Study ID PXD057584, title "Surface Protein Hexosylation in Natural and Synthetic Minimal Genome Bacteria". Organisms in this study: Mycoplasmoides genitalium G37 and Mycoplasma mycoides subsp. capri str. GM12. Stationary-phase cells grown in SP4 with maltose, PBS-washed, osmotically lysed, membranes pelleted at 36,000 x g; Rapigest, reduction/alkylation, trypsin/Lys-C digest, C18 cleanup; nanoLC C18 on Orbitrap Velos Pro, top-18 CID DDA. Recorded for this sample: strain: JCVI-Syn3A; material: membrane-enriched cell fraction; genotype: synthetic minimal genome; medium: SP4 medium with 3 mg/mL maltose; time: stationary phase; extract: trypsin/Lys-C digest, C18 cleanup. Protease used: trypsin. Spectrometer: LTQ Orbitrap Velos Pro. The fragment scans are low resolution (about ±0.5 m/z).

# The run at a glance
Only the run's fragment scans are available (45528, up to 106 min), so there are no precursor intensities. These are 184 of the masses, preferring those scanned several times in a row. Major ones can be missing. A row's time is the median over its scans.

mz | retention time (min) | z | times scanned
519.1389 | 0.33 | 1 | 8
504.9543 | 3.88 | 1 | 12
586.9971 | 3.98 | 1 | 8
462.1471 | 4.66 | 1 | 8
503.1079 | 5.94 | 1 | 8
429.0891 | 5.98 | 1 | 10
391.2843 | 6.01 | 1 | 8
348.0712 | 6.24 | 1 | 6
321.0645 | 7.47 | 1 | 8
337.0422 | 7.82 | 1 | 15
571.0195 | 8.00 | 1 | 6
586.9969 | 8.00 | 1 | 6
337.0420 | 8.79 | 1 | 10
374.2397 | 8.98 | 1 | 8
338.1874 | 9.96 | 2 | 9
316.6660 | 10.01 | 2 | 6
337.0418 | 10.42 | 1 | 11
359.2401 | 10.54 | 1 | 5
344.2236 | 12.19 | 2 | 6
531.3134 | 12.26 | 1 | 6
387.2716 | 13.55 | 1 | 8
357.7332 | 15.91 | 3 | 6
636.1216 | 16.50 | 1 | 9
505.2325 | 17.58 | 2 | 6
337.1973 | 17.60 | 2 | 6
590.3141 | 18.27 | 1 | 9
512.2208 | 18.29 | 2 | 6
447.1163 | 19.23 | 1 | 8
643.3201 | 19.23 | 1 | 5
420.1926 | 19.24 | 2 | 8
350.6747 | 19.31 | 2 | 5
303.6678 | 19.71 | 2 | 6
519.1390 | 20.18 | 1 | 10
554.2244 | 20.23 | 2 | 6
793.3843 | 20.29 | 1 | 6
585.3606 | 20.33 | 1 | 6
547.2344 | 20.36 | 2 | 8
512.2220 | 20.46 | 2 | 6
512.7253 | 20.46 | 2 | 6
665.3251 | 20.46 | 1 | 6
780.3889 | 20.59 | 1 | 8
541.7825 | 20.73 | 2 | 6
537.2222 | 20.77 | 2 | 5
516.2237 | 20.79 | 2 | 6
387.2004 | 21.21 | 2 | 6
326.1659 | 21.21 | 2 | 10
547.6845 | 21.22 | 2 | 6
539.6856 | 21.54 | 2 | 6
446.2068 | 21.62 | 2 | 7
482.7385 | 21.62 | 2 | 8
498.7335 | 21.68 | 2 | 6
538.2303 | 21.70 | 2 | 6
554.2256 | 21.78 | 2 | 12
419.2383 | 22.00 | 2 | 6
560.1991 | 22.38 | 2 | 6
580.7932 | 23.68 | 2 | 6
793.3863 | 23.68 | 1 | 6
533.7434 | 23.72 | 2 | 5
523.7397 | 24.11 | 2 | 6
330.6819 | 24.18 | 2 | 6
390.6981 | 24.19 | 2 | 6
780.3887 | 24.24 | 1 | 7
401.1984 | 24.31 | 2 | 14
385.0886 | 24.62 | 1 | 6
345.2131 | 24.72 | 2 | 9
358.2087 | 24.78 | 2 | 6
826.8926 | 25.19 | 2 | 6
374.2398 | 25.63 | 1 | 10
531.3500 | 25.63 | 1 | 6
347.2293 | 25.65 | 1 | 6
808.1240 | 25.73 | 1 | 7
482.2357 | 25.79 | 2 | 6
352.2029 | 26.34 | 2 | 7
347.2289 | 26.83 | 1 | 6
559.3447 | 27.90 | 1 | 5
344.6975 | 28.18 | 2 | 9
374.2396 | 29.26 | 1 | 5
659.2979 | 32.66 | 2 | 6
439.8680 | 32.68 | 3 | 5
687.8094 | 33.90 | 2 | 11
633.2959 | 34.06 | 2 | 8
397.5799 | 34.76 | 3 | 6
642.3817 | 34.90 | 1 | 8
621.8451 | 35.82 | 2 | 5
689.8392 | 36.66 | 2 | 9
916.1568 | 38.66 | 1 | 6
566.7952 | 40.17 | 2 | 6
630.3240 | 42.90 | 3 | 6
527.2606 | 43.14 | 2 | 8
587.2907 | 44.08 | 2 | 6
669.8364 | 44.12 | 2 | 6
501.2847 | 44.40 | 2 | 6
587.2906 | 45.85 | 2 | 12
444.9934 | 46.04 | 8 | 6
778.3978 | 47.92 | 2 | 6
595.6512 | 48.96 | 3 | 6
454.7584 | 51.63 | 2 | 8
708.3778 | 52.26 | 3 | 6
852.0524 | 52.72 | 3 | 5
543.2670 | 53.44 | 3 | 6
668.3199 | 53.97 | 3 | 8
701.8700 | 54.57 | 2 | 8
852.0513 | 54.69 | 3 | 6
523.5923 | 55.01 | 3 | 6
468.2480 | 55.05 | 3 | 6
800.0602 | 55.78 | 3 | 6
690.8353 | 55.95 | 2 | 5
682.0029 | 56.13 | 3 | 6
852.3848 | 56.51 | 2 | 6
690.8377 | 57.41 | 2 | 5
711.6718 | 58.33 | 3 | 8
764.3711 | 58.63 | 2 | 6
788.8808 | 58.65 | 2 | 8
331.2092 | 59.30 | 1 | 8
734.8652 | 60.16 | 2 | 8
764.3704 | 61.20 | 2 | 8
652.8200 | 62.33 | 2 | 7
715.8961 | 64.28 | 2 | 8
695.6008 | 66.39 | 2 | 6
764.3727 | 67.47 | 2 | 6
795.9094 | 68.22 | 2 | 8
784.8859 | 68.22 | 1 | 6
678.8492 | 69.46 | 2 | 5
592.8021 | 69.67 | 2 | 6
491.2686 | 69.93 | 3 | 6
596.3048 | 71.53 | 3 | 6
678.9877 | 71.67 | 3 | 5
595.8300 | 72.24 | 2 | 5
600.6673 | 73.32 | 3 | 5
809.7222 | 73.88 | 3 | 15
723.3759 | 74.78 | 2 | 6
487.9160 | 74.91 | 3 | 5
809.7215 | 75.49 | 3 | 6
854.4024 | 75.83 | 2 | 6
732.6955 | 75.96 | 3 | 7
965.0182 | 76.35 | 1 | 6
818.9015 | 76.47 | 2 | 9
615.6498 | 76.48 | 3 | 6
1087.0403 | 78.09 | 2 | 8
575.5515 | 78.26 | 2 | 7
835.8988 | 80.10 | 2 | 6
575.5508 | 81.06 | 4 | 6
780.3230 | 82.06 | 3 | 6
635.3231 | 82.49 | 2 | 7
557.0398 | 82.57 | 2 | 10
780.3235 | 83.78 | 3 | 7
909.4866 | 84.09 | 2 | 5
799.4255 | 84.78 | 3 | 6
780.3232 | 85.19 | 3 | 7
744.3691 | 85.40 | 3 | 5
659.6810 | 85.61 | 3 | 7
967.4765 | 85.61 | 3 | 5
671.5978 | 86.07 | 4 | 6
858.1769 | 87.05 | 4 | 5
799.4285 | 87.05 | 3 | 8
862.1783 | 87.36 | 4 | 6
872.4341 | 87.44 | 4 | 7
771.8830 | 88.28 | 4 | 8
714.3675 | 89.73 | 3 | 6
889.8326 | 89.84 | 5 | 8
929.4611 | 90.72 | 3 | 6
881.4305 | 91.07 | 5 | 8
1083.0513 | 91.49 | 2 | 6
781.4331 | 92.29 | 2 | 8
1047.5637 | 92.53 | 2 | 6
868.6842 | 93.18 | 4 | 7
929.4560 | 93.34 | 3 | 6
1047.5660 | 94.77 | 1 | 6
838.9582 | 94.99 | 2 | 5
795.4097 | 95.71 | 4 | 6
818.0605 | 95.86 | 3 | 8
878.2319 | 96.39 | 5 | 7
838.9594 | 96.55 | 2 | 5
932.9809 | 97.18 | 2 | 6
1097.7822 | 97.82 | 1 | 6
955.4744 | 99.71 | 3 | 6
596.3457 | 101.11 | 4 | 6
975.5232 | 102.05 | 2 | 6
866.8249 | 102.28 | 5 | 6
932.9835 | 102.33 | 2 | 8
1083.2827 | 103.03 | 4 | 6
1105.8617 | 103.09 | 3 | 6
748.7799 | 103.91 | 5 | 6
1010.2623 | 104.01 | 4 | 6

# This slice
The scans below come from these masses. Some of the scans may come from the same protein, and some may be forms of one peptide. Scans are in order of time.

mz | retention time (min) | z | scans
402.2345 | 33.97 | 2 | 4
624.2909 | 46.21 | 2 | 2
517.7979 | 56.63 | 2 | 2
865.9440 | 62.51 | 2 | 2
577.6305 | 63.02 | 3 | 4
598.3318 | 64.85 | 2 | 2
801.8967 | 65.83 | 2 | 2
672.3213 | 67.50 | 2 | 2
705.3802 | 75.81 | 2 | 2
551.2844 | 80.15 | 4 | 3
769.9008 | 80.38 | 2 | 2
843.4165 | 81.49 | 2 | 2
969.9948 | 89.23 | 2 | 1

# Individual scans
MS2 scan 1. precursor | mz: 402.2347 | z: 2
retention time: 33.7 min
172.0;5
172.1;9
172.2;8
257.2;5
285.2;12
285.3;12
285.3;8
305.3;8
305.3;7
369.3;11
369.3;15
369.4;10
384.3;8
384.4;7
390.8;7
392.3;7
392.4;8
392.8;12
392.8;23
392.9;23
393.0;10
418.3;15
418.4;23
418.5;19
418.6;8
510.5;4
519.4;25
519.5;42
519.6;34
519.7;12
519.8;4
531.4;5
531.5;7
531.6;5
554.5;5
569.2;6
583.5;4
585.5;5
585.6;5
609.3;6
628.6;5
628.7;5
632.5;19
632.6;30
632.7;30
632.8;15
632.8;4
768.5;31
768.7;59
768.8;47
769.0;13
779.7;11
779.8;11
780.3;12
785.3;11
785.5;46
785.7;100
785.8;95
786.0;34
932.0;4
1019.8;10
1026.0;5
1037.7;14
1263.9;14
Ions assigned: y5 (519.5), y6 (632.6), y4 (418.4), b4-NH3 (369.3), b3 (285.3), b2 (172.1), y3 (305.3), a3 (257.2), b6-NH3 (583.5)
Putative peptide: GNLTLTGK (highly likely)

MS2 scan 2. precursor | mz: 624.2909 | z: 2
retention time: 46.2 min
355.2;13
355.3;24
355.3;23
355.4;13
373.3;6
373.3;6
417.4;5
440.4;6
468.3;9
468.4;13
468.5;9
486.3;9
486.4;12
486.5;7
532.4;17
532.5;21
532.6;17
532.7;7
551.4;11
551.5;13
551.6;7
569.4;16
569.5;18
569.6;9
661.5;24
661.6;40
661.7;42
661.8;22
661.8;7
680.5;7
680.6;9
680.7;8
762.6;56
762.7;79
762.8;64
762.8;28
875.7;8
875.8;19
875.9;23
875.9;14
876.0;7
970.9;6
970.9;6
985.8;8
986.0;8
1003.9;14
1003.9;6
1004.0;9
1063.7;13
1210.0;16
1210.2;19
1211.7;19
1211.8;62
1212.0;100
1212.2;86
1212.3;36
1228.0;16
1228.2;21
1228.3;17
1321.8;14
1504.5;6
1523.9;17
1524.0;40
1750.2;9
Ions assigned: y6 (762.7), y5 (661.7), b3-H2O (355.3), y7 (875.9), y4 (532.5), b5-H2O (569.5), y8 (1003.9), b4-H2O (468.4), b4 (486.4), y8-H2O (985.8), b3 (373.3), y3 (417.4)
Putative peptide: EDQLTEDELR (highly likely)

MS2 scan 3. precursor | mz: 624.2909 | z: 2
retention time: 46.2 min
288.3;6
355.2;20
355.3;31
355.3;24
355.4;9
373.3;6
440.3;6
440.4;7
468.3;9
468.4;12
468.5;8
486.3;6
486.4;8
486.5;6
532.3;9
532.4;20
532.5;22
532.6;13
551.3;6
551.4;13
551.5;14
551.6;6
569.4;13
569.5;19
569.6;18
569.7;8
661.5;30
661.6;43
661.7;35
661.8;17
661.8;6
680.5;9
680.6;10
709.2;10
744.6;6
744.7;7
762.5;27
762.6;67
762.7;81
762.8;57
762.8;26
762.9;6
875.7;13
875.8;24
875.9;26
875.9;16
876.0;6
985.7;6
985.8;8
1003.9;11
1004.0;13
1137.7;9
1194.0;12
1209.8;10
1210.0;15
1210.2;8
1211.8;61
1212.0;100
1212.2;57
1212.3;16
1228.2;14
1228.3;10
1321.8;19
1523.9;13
The same precursor as scan 2 and at about the same time. Recurring here: scan 2's b4, y4, y5, y6, y7 and y8.
Ions assigned: y6 (762.7), y5 (661.6), b3-H2O (355.3), y7 (875.9), y4 (532.5), b5-H2O (569.5), b4-H2O (468.4), y8 (1003.9), b4 (486.4), y8-H2O (985.8), y6-H2O (744.7), y2 (288.3)
Putative peptide: EDQLTEDELR (highly likely)

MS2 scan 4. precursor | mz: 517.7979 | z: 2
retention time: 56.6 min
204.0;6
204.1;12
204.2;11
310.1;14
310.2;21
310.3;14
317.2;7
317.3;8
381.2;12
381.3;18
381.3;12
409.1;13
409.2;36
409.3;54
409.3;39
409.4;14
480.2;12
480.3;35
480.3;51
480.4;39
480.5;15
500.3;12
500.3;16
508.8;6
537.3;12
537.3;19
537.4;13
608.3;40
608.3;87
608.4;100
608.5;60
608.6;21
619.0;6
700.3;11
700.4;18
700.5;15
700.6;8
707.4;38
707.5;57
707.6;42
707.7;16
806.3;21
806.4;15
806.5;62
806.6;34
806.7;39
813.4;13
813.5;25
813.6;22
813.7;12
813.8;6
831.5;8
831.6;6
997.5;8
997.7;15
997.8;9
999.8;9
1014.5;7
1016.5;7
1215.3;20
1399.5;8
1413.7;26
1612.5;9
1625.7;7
Ions assigned: y5 (608.4), y7 (806.5), y6 (707.5), b4-H2O (409.3), y4 (480.3), b7-H2O (813.5), b3-H2O (310.2), b5-H2O (537.3), b6-H2O (700.4), y2 (204.1), b7 (831.5), y3 (317.3), parent-H2O++ (508.8)
Putative peptide: EVVVQYLGK (almost certain)

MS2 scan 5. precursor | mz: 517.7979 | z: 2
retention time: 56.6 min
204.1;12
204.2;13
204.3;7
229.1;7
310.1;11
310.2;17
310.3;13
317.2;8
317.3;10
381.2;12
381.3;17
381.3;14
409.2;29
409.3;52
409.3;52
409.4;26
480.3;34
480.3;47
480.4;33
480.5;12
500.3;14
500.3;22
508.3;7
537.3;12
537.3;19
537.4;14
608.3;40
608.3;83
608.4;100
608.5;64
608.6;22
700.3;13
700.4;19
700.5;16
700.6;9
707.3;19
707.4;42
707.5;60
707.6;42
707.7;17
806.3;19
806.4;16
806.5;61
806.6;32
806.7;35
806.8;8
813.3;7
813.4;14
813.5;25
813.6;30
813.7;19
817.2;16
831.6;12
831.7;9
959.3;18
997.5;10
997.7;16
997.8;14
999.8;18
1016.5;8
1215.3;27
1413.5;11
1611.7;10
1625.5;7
The same precursor as scan 4 and at about the same time. Recurring here: scan 4's b7, y2, y3, y4, y5, y6 and y7.
Ions assigned: y5 (608.4), y7 (806.5), y6 (707.5), b4-H2O (409.3), y4 (480.3), b7-H2O (813.6), b5-H2O (537.3), b6-H2O (700.4), b3-H2O (310.2), y2 (204.2), b7 (831.6), y3 (317.3), b2 (229.1)
Putative peptide: EVVVQYLGK (almost certain)

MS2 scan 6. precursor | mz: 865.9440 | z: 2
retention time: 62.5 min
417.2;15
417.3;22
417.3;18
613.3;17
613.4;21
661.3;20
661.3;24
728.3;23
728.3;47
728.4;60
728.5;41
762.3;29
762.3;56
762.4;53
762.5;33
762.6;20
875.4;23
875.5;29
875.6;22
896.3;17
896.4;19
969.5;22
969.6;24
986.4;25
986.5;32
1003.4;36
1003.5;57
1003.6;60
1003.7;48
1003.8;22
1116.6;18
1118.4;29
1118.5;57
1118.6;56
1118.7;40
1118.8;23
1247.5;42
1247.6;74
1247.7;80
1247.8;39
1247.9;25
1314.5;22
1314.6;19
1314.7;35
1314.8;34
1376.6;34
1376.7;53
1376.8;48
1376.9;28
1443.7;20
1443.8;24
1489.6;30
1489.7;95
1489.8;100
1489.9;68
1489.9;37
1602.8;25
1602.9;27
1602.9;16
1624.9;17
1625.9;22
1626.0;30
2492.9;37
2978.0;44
Relative to scan 2, the neutral mass is about 483.31 Da heavier. Recurring here: that scan's y3, y5, y6, y7 and y8. Shifted by that mass: that scan's b4 to 969.6 (b8 here).
Ions assigned: y12 (1489.8), y10 (1247.7), y8 (1003.6), b6 (728.4), y9 (1118.5), y6 (762.3), y11 (1376.7), b11 (1314.7), y7 (875.5), y13 (1602.9), y8-NH3 (986.4), b12 (1443.8), b8 (969.6), y5 (661.3), y3 (417.3), b5 (613.4)
Putative peptide: KILEEDQLTEDELR (almost certain)

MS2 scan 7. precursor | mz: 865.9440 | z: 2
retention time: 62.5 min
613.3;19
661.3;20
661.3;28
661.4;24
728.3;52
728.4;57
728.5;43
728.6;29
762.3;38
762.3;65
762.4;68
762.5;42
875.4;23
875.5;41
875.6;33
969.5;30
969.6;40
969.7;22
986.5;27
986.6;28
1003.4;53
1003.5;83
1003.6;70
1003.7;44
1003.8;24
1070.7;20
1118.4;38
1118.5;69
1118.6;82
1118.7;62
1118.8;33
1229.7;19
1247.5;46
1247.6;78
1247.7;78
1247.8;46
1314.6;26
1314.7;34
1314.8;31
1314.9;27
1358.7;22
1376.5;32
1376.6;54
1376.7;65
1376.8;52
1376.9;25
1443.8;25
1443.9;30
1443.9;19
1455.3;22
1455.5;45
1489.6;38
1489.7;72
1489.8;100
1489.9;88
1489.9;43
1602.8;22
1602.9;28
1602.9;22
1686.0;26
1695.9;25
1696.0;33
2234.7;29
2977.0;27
Same precursor as scan 6 and at about the same time. Shared peaks include scan 6's y6, y7, y8, y9, y10, y11, y12 and y13.
Ions assigned: y12 (1489.8), y8 (1003.5), y9 (1118.6), y10 (1247.6), y6 (762.4), y11 (1376.7), b6 (728.4), y7 (875.5), b8 (969.6), b11 (1314.7), b12 (1443.9), y13 (1602.9), y5 (661.3), y8-NH3 (986.6), y11-H2O (1358.7), b9 (1070.7), b5 (613.3), y10-H2O (1229.7)
Putative peptide: KILEEDQLTEDELR (almost certain)

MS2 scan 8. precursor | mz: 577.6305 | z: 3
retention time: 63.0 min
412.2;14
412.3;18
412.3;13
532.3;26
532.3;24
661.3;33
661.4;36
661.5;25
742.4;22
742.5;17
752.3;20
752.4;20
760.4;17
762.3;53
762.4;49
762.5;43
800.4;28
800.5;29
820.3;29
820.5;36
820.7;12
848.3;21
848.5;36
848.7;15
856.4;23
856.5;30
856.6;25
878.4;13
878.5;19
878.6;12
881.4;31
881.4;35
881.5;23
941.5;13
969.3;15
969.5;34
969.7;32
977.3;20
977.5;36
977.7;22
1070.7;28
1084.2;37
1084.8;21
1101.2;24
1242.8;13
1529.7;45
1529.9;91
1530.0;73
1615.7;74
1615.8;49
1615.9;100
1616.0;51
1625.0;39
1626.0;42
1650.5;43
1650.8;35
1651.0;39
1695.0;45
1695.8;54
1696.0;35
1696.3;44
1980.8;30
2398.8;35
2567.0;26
Same neutral mass as scan 6, at another charge. Recurring here: that scan's b8, y5 and y6.
Ions assigned: y6 (762.3), y5 (661.4), b8 (969.5), b7 (856.5), b9 (1070.7), y4 (532.3)
Putative peptide: KILEEDQLTEDELR (highly likely)

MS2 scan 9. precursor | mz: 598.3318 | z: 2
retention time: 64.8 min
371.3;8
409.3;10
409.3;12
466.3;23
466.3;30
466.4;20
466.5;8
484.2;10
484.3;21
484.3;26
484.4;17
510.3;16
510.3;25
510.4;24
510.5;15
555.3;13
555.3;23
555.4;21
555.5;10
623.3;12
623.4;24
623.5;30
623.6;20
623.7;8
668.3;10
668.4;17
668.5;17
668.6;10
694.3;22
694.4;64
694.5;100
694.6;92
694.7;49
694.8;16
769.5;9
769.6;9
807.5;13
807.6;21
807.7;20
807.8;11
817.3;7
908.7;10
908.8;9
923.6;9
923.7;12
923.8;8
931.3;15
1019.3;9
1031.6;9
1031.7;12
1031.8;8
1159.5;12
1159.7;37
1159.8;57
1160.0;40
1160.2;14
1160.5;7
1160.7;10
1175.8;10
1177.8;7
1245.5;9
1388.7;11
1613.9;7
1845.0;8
Ions assigned: y6 (694.5), y5 (623.5), b5-H2O (484.3), y4 (510.3), b6-H2O (555.3), y7 (807.6), b7-H2O (668.4), y3 (409.3), b10-H2O (1031.7), y8 (908.7), b8-H2O (769.6), b4-H2O (371.3)
Putative peptide: ESATIALTYVK (highly likely)

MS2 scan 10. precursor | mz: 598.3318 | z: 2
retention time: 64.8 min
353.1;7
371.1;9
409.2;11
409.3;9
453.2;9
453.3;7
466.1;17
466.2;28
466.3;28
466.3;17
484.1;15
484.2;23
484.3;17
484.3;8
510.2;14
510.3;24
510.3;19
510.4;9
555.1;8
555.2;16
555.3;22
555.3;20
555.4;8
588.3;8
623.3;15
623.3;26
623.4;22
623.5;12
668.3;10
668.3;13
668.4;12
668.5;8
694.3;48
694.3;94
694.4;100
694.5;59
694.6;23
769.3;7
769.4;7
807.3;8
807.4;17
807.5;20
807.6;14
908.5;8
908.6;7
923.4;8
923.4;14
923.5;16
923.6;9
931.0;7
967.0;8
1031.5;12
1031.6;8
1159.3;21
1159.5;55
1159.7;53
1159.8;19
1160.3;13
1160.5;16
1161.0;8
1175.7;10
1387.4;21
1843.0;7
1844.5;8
Same precursor as scan 9 and at about the same time. Recurring here: that scan's y3, y4, y5, y6, y7 and y8.
Ions assigned: y6 (694.4), y5 (623.3), y4 (510.3), b5-H2O (484.2), b6-H2O (555.3), y7 (807.5), b7-H2O (668.3), b10-H2O (1031.5), y3 (409.2), b4-H2O (371.1), y8 (908.5), b8-H2O (769.4)
Putative peptide: ESATIALTYVK (almost certain)

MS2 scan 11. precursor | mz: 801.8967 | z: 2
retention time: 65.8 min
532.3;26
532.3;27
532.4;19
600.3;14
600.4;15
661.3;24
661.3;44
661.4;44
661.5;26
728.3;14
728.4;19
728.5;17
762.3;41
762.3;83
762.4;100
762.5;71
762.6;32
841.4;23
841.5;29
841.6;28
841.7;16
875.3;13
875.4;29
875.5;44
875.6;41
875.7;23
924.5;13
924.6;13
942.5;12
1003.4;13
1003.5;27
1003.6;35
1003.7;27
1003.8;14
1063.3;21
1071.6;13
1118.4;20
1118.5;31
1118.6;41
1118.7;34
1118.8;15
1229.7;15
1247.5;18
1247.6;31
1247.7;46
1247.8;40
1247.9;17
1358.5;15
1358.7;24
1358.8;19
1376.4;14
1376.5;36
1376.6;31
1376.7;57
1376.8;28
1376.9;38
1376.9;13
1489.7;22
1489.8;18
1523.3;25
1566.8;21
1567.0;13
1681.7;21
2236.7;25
Against scan 8, the neutral mass is about 128.09 Da lighter. Recurring here: that scan's y4, y5 and y6. Shifted by that mass: scan 8's b7 to 728.4 (b6 here), b8 to 841.5 (b7 here), b9 to 942.5 (b8 here).
Ions assigned: y6 (762.4), y11 (1376.7), y10 (1247.7), y5 (661.3), y7 (875.5), y9 (1118.6), y8 (1003.6), b7 (841.5), y4 (532.3), y11-H2O (1358.7), y12 (1489.7), b6 (728.4), y10-H2O (1229.7), b5 (600.4), b9 (1071.6), b8-H2O (924.5), b8 (942.5)
Putative peptide: ILEEDQLTEDELR (almost certain)

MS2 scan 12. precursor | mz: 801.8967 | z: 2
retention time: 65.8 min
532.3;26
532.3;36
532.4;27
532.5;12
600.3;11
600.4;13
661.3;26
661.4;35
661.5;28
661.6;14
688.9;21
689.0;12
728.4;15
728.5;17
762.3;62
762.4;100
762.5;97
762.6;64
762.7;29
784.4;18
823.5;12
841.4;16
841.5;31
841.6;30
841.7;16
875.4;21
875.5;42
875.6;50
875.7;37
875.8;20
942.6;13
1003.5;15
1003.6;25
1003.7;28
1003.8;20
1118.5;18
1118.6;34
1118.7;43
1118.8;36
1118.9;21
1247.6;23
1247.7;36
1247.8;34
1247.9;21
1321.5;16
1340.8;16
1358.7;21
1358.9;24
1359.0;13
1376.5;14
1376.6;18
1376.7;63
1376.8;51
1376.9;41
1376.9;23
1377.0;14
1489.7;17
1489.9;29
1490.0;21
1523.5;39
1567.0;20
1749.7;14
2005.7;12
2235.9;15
Same precursor as scan 11 and at about the same time. Recurring here: that scan's y5, y6, y7, y8, y9, y10, y11 and y12.
Ions assigned: y6 (762.4), y11 (1376.7), y7 (875.6), y9 (1118.7), y4 (532.3), y10 (1247.7), y5 (661.4), b7 (841.5), y12 (1489.9), y8 (1003.7), y11++ (688.9), y11-H2O (1358.7), b6 (728.5), b5 (600.4), b8 (942.6), b7-H2O (823.5)
Putative peptide: ILEEDQLTEDELR (highly likely)

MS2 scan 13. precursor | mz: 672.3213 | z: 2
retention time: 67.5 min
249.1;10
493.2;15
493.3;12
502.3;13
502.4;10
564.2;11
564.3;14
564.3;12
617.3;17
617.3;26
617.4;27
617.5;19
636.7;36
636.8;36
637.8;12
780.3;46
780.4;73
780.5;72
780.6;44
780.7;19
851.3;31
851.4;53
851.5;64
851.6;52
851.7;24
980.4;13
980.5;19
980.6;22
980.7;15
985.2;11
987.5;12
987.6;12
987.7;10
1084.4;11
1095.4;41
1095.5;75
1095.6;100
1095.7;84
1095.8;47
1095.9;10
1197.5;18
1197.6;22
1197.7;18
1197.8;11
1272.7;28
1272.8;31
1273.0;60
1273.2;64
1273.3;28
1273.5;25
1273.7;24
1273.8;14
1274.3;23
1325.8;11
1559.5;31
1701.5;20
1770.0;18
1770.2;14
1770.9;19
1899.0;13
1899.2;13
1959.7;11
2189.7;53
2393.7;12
Ions assigned: y9 (1095.6), y6 (780.4), y7 (851.5), y5 (617.4), b10 (1197.6), y8 (980.6), b4 (493.2), b5 (564.3), y4 (502.3), b9 (1084.4), b2 (249.1)
Putative peptide: FTDEAYDEIIK (highly likely)

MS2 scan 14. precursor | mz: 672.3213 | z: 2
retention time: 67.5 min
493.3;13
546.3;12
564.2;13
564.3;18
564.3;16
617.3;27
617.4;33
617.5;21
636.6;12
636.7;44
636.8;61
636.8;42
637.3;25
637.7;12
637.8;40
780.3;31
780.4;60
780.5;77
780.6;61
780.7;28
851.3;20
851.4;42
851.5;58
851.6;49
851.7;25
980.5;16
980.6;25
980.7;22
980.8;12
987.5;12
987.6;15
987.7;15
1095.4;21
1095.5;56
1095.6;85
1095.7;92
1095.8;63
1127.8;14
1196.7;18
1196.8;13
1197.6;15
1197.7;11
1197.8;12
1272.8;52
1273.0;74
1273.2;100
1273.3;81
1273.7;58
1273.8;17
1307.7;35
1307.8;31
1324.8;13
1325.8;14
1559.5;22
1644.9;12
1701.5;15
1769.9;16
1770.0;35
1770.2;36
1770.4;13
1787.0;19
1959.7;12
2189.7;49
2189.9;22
The same precursor as scan 13 and at about the same time. Recurring here: that scan's b4, b5, y5, y6, y7, y8 and y9.
Ions assigned: y9 (1095.7), y6 (780.5), y7 (851.5), y5 (617.4), y8 (980.6), y10 (1196.7), b5 (564.3), b4 (493.3), b5-H2O (546.3)
Putative peptide: FTDEAYDEIIK (highly likely)

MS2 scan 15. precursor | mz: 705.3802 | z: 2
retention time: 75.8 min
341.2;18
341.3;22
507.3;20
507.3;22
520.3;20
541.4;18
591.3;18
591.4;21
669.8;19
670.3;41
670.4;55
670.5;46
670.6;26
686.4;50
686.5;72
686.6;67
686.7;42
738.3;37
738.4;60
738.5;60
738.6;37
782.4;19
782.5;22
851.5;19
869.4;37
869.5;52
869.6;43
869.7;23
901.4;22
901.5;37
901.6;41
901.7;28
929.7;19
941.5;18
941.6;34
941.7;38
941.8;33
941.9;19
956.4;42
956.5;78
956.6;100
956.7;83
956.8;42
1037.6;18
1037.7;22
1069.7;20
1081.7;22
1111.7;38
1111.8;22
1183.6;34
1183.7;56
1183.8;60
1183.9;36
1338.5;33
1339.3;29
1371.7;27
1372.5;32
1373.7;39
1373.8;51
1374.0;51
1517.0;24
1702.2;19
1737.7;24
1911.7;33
Ions assigned: y8 (956.6), y10 (1183.8), y7 (869.5), y6 (782.5), b3 (341.3), y9 (1069.7), y7-H2O (851.5), b5 (541.4)
Putative peptide: IINLSSYTEIEK (more likely than not)

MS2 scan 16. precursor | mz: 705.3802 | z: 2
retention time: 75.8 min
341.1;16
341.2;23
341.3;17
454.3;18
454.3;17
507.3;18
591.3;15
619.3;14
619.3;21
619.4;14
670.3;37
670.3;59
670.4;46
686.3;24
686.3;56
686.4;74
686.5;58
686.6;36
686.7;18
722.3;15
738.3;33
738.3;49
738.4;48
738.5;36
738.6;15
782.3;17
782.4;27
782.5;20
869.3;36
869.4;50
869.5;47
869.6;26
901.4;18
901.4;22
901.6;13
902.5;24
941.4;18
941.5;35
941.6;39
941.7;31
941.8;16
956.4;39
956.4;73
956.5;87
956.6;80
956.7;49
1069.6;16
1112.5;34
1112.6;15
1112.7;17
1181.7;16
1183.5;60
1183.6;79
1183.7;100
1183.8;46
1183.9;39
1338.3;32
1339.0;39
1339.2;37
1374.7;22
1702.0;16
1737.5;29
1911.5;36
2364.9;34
Ions assigned: y10 (1183.7), y8 (956.5), y7 (869.4), y6 (782.4), b3 (341.2), y5 (619.3), b4 (454.3), y9 (1069.6)
Putative peptide: IINLSSYTEIEK (highly likely)

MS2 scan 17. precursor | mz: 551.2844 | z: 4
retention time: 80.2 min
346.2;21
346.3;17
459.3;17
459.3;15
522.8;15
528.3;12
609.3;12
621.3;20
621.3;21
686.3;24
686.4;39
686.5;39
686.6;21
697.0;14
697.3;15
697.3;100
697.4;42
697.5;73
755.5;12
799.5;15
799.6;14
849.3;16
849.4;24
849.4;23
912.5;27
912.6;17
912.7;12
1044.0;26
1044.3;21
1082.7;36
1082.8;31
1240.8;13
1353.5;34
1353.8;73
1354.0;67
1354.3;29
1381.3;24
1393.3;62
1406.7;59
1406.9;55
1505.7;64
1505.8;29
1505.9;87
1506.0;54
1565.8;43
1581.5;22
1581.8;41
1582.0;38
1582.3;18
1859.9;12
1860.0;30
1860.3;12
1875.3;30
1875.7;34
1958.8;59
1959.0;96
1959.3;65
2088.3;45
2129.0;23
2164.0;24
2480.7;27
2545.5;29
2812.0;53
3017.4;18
Ions assigned: y7 (697.3), b12 (1505.9), y12 (1353.8), b17 or y17 (1958.8), b11 (1406.7), y14 (1581.8), b18+++ (686.4), b16 (1860.0), y18++ (1044.0), b7 (849.4), b5 (621.3), y11 (1240.8), y14+++ (528.3)
Putative peptide: DKFDDIDIHIH[+57.0215]VPEGAVPK (less likely) / DKFDDIDIH[+57.0215]IHVPEGAVPK (less likely)
The peaks do not settle the modification site.

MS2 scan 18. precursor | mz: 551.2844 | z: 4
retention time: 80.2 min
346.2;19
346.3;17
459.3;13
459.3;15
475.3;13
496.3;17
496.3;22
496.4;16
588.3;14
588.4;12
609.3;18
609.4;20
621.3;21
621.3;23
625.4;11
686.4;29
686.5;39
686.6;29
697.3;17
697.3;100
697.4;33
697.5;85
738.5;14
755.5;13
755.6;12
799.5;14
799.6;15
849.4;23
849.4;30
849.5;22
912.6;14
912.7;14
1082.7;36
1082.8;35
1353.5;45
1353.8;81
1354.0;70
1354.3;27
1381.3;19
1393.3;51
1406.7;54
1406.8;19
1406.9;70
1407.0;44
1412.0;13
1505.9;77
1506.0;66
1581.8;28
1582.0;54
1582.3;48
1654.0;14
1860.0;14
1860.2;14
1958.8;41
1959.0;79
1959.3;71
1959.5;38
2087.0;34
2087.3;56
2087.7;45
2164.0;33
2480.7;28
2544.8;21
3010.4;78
Ions assigned: -
Putative peptide: none found

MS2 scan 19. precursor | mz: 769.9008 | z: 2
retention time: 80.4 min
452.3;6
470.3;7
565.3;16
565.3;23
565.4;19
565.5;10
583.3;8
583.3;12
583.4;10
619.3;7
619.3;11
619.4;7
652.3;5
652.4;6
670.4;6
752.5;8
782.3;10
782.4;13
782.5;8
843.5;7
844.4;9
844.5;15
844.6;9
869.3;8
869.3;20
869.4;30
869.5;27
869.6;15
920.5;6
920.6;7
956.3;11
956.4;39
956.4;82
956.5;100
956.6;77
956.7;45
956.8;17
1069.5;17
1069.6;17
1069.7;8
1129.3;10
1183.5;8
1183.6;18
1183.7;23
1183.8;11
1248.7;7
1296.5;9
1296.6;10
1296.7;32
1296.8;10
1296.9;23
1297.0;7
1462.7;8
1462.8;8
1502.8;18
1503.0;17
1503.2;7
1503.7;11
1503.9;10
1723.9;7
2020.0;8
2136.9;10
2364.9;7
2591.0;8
Compared with scan 16, the neutral mass is about 129.04 Da heavier. Shared peaks include that scan's y5, y6, y7, y8, y9 and y10. Moved by the same mass: that scan's b3 to 470.3 (b4 here), b4 to 583.3 (b5 here).
Ions assigned: y8 (956.5), y11 (1296.7), y7 (869.4), y10 (1183.7), b5-H2O (565.3), y9 (1069.5), y6 (782.4), b5 (583.3), y5 (619.3), b8 (920.6), b4 (470.3), b4-H2O (452.3), b6-H2O (652.4), b6 (670.4)
Putative peptide: EIINLSSYTEIEK (almost certain)

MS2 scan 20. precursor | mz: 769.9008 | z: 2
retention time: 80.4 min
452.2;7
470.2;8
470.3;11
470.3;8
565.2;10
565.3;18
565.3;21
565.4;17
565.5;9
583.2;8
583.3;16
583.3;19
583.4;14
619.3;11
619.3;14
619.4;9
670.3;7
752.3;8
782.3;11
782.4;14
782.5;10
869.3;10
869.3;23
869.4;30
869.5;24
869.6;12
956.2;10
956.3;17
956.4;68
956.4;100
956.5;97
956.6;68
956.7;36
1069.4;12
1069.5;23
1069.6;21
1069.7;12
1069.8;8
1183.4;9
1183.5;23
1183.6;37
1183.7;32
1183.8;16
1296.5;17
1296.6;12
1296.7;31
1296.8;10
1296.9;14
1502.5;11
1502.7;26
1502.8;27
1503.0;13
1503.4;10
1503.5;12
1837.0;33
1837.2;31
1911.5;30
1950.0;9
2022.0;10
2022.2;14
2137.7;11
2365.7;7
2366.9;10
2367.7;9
The same precursor as scan 19 and at about the same time. Recurring here: that scan's b6, y5, y6, y7, y8, y9, y10 and y11.
Ions assigned: y8 (956.4), y10 (1183.6), y11 (1296.7), y7 (869.4), y9 (1069.5), b5-H2O (565.3), b5 (583.3), y6 (782.4), y5 (619.3), b4 (470.3), b6 (670.3), b4-H2O (452.2)
Putative peptide: EIINLSSYTEIEK (almost certain)

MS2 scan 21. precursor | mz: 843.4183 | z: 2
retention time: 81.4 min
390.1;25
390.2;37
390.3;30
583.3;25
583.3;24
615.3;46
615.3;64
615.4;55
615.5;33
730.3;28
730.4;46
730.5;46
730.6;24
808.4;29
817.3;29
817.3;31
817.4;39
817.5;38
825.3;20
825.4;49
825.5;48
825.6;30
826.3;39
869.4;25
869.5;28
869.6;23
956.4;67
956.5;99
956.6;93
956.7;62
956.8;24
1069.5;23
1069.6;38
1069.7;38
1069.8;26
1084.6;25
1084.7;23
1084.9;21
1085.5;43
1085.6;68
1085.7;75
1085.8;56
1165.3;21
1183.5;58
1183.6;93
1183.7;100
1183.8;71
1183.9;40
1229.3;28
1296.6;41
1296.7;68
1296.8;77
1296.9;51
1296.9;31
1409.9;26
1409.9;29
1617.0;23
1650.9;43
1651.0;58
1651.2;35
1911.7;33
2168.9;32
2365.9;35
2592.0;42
Relative to scan 19, the neutral mass is about 147.04 Da heavier. Shared peaks include scan 19's y7, y8, y9, y10 and y11. Shifted by that mass: that scan's b5 to 730.5 (b6 here), b6 to 817.4 (b7 here).
Ions assigned: y10 (1183.7), y8 (956.5), y11 (1296.8), b6 (730.5), b7 (817.4), y9 (1069.7), b3 (390.2), y12 (1409.9), y7 (869.5), y10-H2O++ (583.3)
Putative peptide: M[+15.9949]EIINLSSYTEIEK (highly likely)

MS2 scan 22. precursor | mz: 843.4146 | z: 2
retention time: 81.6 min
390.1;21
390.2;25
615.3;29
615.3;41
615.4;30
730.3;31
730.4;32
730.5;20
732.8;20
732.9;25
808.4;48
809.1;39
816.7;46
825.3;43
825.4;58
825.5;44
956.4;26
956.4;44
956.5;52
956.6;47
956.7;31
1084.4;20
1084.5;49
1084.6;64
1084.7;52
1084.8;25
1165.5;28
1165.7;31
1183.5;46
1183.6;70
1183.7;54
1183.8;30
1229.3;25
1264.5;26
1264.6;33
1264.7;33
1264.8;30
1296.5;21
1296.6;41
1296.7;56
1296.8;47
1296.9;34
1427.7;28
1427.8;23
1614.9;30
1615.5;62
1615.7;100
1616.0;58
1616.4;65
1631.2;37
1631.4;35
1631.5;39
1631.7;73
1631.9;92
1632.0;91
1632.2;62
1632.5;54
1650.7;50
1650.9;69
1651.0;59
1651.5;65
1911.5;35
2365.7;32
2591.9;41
Same precursor as scan 21 and at about the same time. The peaks in common include that scan's b3, b6, y8, y10 and y11.
Ions assigned: y10 (1183.6), y11 (1296.7), y8 (956.5), b6 (730.4), y10-H2O (1165.5), b3 (390.2)
Putative peptide: M[+15.9949]EIINLSSYTEIEK (about even)

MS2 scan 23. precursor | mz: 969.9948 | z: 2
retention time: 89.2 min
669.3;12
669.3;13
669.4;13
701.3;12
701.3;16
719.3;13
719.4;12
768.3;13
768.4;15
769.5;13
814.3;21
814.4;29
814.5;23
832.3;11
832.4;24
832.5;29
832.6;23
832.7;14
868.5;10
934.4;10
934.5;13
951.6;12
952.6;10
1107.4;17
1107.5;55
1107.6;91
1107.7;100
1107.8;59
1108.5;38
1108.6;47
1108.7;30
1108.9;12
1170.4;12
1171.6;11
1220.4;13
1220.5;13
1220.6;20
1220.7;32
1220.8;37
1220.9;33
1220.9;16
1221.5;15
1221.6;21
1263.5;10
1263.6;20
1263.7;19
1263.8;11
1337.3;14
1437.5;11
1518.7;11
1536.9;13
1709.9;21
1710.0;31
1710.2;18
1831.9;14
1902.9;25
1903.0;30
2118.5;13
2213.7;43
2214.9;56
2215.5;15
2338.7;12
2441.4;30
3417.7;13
Ions assigned: y10 (1107.7), y11 (1220.8), y16 (1710.0), b8 (832.5), b8-H2O (814.4), b7-H2O (701.3), y7 (768.4), b7 (719.3), y6 (669.3)
Putative peptide: TQFGGDILPIEVSTYNGK (highly likely)

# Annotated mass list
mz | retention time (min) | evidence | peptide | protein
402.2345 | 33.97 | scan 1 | GNLTLTGK | lon
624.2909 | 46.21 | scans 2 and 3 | EDQLTEDELR | lon
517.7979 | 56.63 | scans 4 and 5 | EVVVQYLGK | lon
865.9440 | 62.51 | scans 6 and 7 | KILEEDQLTEDELR | lon
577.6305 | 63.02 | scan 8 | KILEEDQLTEDELR | lon
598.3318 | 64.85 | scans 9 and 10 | ESATIALTYVK | lon
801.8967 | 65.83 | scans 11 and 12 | ILEEDQLTEDELR | lon
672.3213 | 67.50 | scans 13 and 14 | FTDEAYDEIIK | lon
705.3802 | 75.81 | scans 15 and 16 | IINLSSYTEIEK | lon
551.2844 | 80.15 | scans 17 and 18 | DKFDDIDIHIH[+57.0215]VPEGAVPK (only a guess) | lon, if the peptide is right
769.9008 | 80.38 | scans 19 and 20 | EIINLSSYTEIEK | lon
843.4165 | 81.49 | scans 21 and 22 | M[+15.9949]EIINLSSYTEIEK | lon
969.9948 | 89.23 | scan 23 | TQFGGDILPIEVSTYNGK | lon

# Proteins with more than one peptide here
- Scans 1, 2, 3, 4, 5, 6, 7, 8, 9, 10, 11, 12, 13, 14, 16, 19, 20, 21 and 23: 11 peptides of Lon protease (lon, Q6MTF4, Mycoplasma mycoides). These scans cover residues 506-519, 530-554, 593-601, 624-649 and 656-666 of its 796 residues. Scans 15, 17 and 22 may belong here too.